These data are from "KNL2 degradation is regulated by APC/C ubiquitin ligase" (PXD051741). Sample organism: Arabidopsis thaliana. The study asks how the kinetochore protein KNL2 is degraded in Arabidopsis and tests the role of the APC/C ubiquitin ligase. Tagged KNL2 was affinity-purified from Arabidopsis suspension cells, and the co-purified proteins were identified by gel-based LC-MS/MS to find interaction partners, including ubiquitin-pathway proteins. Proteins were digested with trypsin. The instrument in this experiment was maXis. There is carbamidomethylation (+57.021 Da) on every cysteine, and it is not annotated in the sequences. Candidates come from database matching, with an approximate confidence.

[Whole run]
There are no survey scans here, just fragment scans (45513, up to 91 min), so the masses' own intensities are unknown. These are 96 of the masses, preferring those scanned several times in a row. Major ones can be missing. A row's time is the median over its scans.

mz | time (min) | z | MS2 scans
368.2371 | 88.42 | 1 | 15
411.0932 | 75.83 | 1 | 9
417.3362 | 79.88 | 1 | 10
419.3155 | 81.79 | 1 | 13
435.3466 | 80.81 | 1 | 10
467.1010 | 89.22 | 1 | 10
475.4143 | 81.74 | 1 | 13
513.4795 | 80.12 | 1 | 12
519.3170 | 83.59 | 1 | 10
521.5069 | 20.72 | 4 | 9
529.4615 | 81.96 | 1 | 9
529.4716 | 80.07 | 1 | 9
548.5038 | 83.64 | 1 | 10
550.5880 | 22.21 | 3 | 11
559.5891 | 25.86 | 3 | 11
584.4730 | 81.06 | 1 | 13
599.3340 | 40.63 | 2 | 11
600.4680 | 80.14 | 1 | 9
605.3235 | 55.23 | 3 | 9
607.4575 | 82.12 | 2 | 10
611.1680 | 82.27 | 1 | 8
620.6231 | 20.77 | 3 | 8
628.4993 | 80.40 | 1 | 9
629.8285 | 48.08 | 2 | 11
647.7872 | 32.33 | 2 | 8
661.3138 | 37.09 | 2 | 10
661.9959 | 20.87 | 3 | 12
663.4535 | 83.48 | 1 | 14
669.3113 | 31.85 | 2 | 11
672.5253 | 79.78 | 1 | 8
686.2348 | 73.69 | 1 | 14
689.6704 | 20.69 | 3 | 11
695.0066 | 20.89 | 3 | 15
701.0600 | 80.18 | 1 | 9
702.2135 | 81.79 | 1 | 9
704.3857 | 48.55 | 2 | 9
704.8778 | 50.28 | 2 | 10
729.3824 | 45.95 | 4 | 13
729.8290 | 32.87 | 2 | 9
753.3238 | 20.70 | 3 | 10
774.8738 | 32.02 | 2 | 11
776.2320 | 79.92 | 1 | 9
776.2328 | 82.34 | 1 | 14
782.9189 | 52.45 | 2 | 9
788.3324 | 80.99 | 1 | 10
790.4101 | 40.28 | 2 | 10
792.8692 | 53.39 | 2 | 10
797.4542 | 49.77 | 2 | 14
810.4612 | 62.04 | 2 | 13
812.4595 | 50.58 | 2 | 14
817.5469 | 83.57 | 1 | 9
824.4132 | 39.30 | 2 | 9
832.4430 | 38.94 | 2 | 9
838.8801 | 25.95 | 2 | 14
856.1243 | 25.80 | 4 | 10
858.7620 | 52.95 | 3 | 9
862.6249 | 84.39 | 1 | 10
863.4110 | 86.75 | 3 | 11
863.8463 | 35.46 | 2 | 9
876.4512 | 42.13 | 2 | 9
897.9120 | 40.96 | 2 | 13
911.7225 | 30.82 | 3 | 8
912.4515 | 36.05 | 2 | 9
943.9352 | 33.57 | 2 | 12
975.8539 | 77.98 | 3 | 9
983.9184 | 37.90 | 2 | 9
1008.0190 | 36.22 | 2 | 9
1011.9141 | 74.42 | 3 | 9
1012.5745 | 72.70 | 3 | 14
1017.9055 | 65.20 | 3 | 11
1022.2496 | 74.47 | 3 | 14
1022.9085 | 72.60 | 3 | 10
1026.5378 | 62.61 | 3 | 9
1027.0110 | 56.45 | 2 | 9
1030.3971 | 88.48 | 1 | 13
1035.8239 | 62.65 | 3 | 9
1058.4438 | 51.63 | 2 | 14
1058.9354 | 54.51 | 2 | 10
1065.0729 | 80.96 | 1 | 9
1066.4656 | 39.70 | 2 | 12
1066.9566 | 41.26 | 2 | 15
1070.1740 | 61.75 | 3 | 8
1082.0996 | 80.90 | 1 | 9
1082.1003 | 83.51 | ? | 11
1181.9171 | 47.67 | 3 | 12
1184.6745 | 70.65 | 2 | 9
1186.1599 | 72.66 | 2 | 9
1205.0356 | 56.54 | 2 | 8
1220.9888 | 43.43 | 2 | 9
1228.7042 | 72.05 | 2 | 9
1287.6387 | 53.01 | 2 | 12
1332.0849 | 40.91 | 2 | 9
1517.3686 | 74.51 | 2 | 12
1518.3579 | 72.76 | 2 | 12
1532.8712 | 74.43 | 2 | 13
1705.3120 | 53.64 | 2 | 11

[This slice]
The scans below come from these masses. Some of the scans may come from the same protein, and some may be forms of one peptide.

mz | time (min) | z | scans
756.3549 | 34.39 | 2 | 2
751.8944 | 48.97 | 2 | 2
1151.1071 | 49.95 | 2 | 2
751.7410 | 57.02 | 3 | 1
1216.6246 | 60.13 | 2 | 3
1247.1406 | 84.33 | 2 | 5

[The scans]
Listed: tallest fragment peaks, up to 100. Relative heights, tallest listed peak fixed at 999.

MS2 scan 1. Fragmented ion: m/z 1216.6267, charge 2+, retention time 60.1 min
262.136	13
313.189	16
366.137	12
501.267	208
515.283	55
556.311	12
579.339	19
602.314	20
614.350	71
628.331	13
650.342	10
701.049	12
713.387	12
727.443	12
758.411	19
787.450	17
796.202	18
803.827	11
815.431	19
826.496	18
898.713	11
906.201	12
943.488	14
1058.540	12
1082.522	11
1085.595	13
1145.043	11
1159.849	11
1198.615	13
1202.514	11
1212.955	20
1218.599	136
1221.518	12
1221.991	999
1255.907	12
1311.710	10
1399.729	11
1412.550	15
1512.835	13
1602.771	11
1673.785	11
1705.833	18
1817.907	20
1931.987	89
Proposed peptide: SVIEEFTDSLINEEVLLPEQK
Est. probability: 0.90
Other contenders: none
Protein: Uncharacterized protein (Q9LV86)
Fragment annotation: 501.267 y4; 1931.987 b17; 614.350 y5; 1705.833 b15; 826.496 y7; 1198.615 y10; 727.443 y6; 1058.540 y18-NH3++; 1311.710 y11

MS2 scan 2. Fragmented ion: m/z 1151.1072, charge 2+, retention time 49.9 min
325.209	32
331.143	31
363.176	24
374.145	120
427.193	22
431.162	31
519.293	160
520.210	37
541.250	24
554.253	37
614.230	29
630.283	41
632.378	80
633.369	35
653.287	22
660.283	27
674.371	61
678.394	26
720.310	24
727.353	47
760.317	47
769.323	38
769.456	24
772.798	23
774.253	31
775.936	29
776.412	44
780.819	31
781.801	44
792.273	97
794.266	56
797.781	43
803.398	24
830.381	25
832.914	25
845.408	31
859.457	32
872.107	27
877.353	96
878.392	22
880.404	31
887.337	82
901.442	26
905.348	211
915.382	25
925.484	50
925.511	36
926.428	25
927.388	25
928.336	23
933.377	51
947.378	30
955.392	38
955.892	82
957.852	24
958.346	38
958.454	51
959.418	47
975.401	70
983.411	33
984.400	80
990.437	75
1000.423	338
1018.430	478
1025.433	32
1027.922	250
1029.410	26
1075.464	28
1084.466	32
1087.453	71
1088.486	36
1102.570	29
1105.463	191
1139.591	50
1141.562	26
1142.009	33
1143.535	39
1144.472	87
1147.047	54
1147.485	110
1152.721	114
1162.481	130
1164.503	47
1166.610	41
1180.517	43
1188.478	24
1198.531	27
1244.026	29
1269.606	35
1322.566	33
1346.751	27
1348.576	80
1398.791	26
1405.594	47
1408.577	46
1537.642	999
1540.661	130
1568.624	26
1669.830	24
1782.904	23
Proposed peptide: EGPTSSNLNLQQVSTILPQFK
Est. probability: 0.60
Other contenders: another sequence or form [0.40]
Protein: RNA-binding KH domain-containing protein RCF3 (RCF3, Q8W4B1), if the peptide is right
Fragment annotation: 519.293 y4; 632.378 y5; 769.323 b8-NH3; 1269.606 b12; 1141.562 b11; 1669.830 b16; 1782.904 b17

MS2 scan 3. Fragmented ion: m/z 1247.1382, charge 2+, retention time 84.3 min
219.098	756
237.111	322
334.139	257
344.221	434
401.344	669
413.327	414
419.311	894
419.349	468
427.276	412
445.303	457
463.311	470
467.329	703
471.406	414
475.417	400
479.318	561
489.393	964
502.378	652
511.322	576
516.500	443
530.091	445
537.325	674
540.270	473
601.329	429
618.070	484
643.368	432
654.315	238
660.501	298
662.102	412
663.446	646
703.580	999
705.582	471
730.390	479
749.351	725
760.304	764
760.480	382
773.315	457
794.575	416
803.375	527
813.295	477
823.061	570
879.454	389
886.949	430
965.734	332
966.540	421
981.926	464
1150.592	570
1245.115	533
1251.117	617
Proposed peptide: not identified

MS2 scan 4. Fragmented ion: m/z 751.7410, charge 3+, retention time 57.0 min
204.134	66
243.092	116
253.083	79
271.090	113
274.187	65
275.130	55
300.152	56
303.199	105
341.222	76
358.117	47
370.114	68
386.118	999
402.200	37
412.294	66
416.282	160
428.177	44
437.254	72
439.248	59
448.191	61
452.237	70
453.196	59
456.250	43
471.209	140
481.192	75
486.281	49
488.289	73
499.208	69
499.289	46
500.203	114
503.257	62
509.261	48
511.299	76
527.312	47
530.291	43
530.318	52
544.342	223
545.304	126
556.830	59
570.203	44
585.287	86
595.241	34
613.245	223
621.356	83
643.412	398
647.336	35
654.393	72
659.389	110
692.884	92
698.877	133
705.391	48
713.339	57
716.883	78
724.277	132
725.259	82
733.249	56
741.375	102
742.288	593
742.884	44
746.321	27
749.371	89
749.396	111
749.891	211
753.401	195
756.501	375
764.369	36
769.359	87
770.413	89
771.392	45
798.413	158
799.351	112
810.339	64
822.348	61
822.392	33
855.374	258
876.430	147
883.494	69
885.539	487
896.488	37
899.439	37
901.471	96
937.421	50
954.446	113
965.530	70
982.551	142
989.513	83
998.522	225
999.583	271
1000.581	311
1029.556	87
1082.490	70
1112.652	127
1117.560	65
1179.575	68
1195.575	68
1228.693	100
Proposed peptide: VVGESQGIIDLLQNEIGVDVR
Est. probability: 0.90
Other contenders: none
Protein: RNA-binding KH domain-containing protein RCF3 (RCF3, Q8W4B1)
Fragment annotation: 998.522 b10; 545.304 y5; 901.471 y8; 770.413 b8; 1029.556 y9; 488.289 y4; 883.494 b9; 274.187 y2

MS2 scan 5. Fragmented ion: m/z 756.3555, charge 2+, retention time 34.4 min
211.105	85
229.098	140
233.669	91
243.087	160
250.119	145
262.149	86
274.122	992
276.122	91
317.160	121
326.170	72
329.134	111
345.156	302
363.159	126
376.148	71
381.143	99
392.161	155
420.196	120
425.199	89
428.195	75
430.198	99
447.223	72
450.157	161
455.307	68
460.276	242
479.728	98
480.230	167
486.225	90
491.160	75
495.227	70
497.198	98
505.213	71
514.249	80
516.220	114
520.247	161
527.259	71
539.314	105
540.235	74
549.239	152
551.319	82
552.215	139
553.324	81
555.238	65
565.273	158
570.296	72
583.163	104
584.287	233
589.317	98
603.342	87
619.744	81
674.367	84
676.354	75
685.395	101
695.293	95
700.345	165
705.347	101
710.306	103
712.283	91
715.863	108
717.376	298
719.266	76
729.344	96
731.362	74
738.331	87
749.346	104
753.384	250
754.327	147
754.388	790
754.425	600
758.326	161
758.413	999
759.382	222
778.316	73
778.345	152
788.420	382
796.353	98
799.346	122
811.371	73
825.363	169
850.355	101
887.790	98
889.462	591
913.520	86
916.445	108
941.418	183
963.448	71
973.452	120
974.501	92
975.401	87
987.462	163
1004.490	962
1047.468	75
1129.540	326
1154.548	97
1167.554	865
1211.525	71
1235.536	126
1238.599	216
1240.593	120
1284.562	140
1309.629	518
Proposed peptide: AMAAYDTAQEALEK
Est. probability: 0.99
Other contenders: none
Protein: Uncharacterized protein (Q9LV86)
Fragment annotation: 274.122 b3; 1004.490 y9; 1167.554 y10; 889.462 y8; 1309.629 y12; 788.420 y7; 345.156 b4; 717.376 y6; 460.276 y4; 584.287 y10++; 1238.599 y11; 700.345 y6-NH3; 987.462 y9-NH3; 589.317 y5

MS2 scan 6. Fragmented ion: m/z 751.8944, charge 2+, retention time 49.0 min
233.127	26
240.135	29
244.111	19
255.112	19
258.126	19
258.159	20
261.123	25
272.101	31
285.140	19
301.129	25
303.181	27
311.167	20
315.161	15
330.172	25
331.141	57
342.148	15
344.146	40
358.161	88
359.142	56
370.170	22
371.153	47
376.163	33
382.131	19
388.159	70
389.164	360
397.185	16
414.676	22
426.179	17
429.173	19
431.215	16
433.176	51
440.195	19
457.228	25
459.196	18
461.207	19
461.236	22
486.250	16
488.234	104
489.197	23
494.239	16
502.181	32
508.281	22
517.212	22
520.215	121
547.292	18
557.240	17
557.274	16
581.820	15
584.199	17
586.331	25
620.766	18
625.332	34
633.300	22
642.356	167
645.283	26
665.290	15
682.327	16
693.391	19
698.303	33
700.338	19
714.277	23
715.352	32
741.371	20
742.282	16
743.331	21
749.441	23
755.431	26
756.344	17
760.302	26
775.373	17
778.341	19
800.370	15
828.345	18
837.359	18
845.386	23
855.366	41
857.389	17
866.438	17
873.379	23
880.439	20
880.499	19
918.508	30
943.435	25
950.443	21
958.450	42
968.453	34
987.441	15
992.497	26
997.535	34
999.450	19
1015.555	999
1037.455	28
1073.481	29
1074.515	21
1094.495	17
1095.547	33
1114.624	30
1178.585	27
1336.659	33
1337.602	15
Proposed peptide: MAWVPYIPLEQR
Est. probability: 0.99
Other contenders: none
Protein: Uncharacterized protein (Q9LV86)
Fragment annotation: 1015.555 y8; 389.164 b3; 642.356 y5; 488.234 b4; 371.153 b3-H2O; 997.535 y8-H2O; 625.332 y5-NH3; 1114.624 y9; 918.508 y7; 303.181 y2; 233.127 internal-PY-CO; 261.123 internal-PY; 508.281 y8++

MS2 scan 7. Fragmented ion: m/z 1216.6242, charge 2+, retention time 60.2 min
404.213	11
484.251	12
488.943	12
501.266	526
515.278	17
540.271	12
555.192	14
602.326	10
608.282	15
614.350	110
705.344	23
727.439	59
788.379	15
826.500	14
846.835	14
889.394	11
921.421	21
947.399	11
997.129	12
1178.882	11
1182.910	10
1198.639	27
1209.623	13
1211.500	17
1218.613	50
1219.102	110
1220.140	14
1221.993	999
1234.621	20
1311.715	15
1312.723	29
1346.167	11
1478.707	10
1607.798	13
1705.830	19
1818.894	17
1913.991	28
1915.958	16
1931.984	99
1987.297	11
Same precursor as scan 1 and at about the same time. The peaks in common include scan 1's b15, b17, y4, y5, y6, y7, y10 and y11.
Proposed peptide: SVIEEFTDSLINEEVLLPEQK
Est. probability: 0.90
Other contenders: none
Protein: Uncharacterized protein (Q9LV86)
Fragment annotation: 501.266 y4; 614.350 y5; 1931.984 b17; 727.439 y6; 1913.991 b17-H2O; 1198.639 y10; 705.344 b6; 921.421 b8; 1234.621 b11; 1705.830 b15; 1818.894 b16; 788.379 b7-H2O; 1311.715 y11; 826.500 y7; 540.271 b5-H2O; 404.213 y3

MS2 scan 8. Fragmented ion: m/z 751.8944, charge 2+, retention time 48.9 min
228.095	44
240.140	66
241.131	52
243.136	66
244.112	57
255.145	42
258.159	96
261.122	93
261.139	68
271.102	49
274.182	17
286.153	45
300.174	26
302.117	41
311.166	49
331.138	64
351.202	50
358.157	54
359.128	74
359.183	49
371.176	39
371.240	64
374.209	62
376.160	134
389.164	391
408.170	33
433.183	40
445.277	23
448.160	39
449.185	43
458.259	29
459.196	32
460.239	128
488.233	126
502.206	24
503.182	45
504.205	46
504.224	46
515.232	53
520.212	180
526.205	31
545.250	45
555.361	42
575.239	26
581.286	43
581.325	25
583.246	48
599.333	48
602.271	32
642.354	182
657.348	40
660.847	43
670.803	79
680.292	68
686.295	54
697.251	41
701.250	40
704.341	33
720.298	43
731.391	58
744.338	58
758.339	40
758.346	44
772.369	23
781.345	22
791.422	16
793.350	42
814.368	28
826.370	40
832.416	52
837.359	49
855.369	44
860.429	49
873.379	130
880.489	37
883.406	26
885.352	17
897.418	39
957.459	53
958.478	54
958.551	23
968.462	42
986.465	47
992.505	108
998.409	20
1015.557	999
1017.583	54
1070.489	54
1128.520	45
The same precursor as scan 6 and at about the same time. Recurring here: that scan's b3, b4, y5 and y8.
Proposed peptide: MAWVPYIPLEQR
Est. probability: 0.90
Other contenders: none
Protein: Uncharacterized protein (Q9LV86)
Fragment annotation: 1015.557 y8; 389.164 b3; 642.354 y5; 460.239 a4; 488.233 b4; 374.209 internal-PYI; 958.478 b8; 286.153 y2-NH3

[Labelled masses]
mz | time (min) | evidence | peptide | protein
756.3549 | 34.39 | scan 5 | AMAAYDTAQEALEK | Uncharacterized protein (Q9LV86)
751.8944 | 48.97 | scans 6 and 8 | MAWVPYIPLEQR | Uncharacterized protein (Q9LV86)
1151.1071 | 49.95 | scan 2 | EGPTSSNLNLQQVSTILPQFK (uncertain) | RCF3, if the peptide is right
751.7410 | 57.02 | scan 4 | VVGESQGIIDLLQNEIGVDVR | RCF3
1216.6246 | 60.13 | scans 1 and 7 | SVIEEFTDSLINEEVLLPEQK | Uncharacterized protein (Q9LV86)
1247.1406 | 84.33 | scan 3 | not assigned | -

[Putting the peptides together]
- Scans 1, 5, 6, 7 and 8: 3 peptides of Uncharacterized protein (Q9LV86). These scans cover residues 289-300, 375-395 and 409-422 of its 487 residues.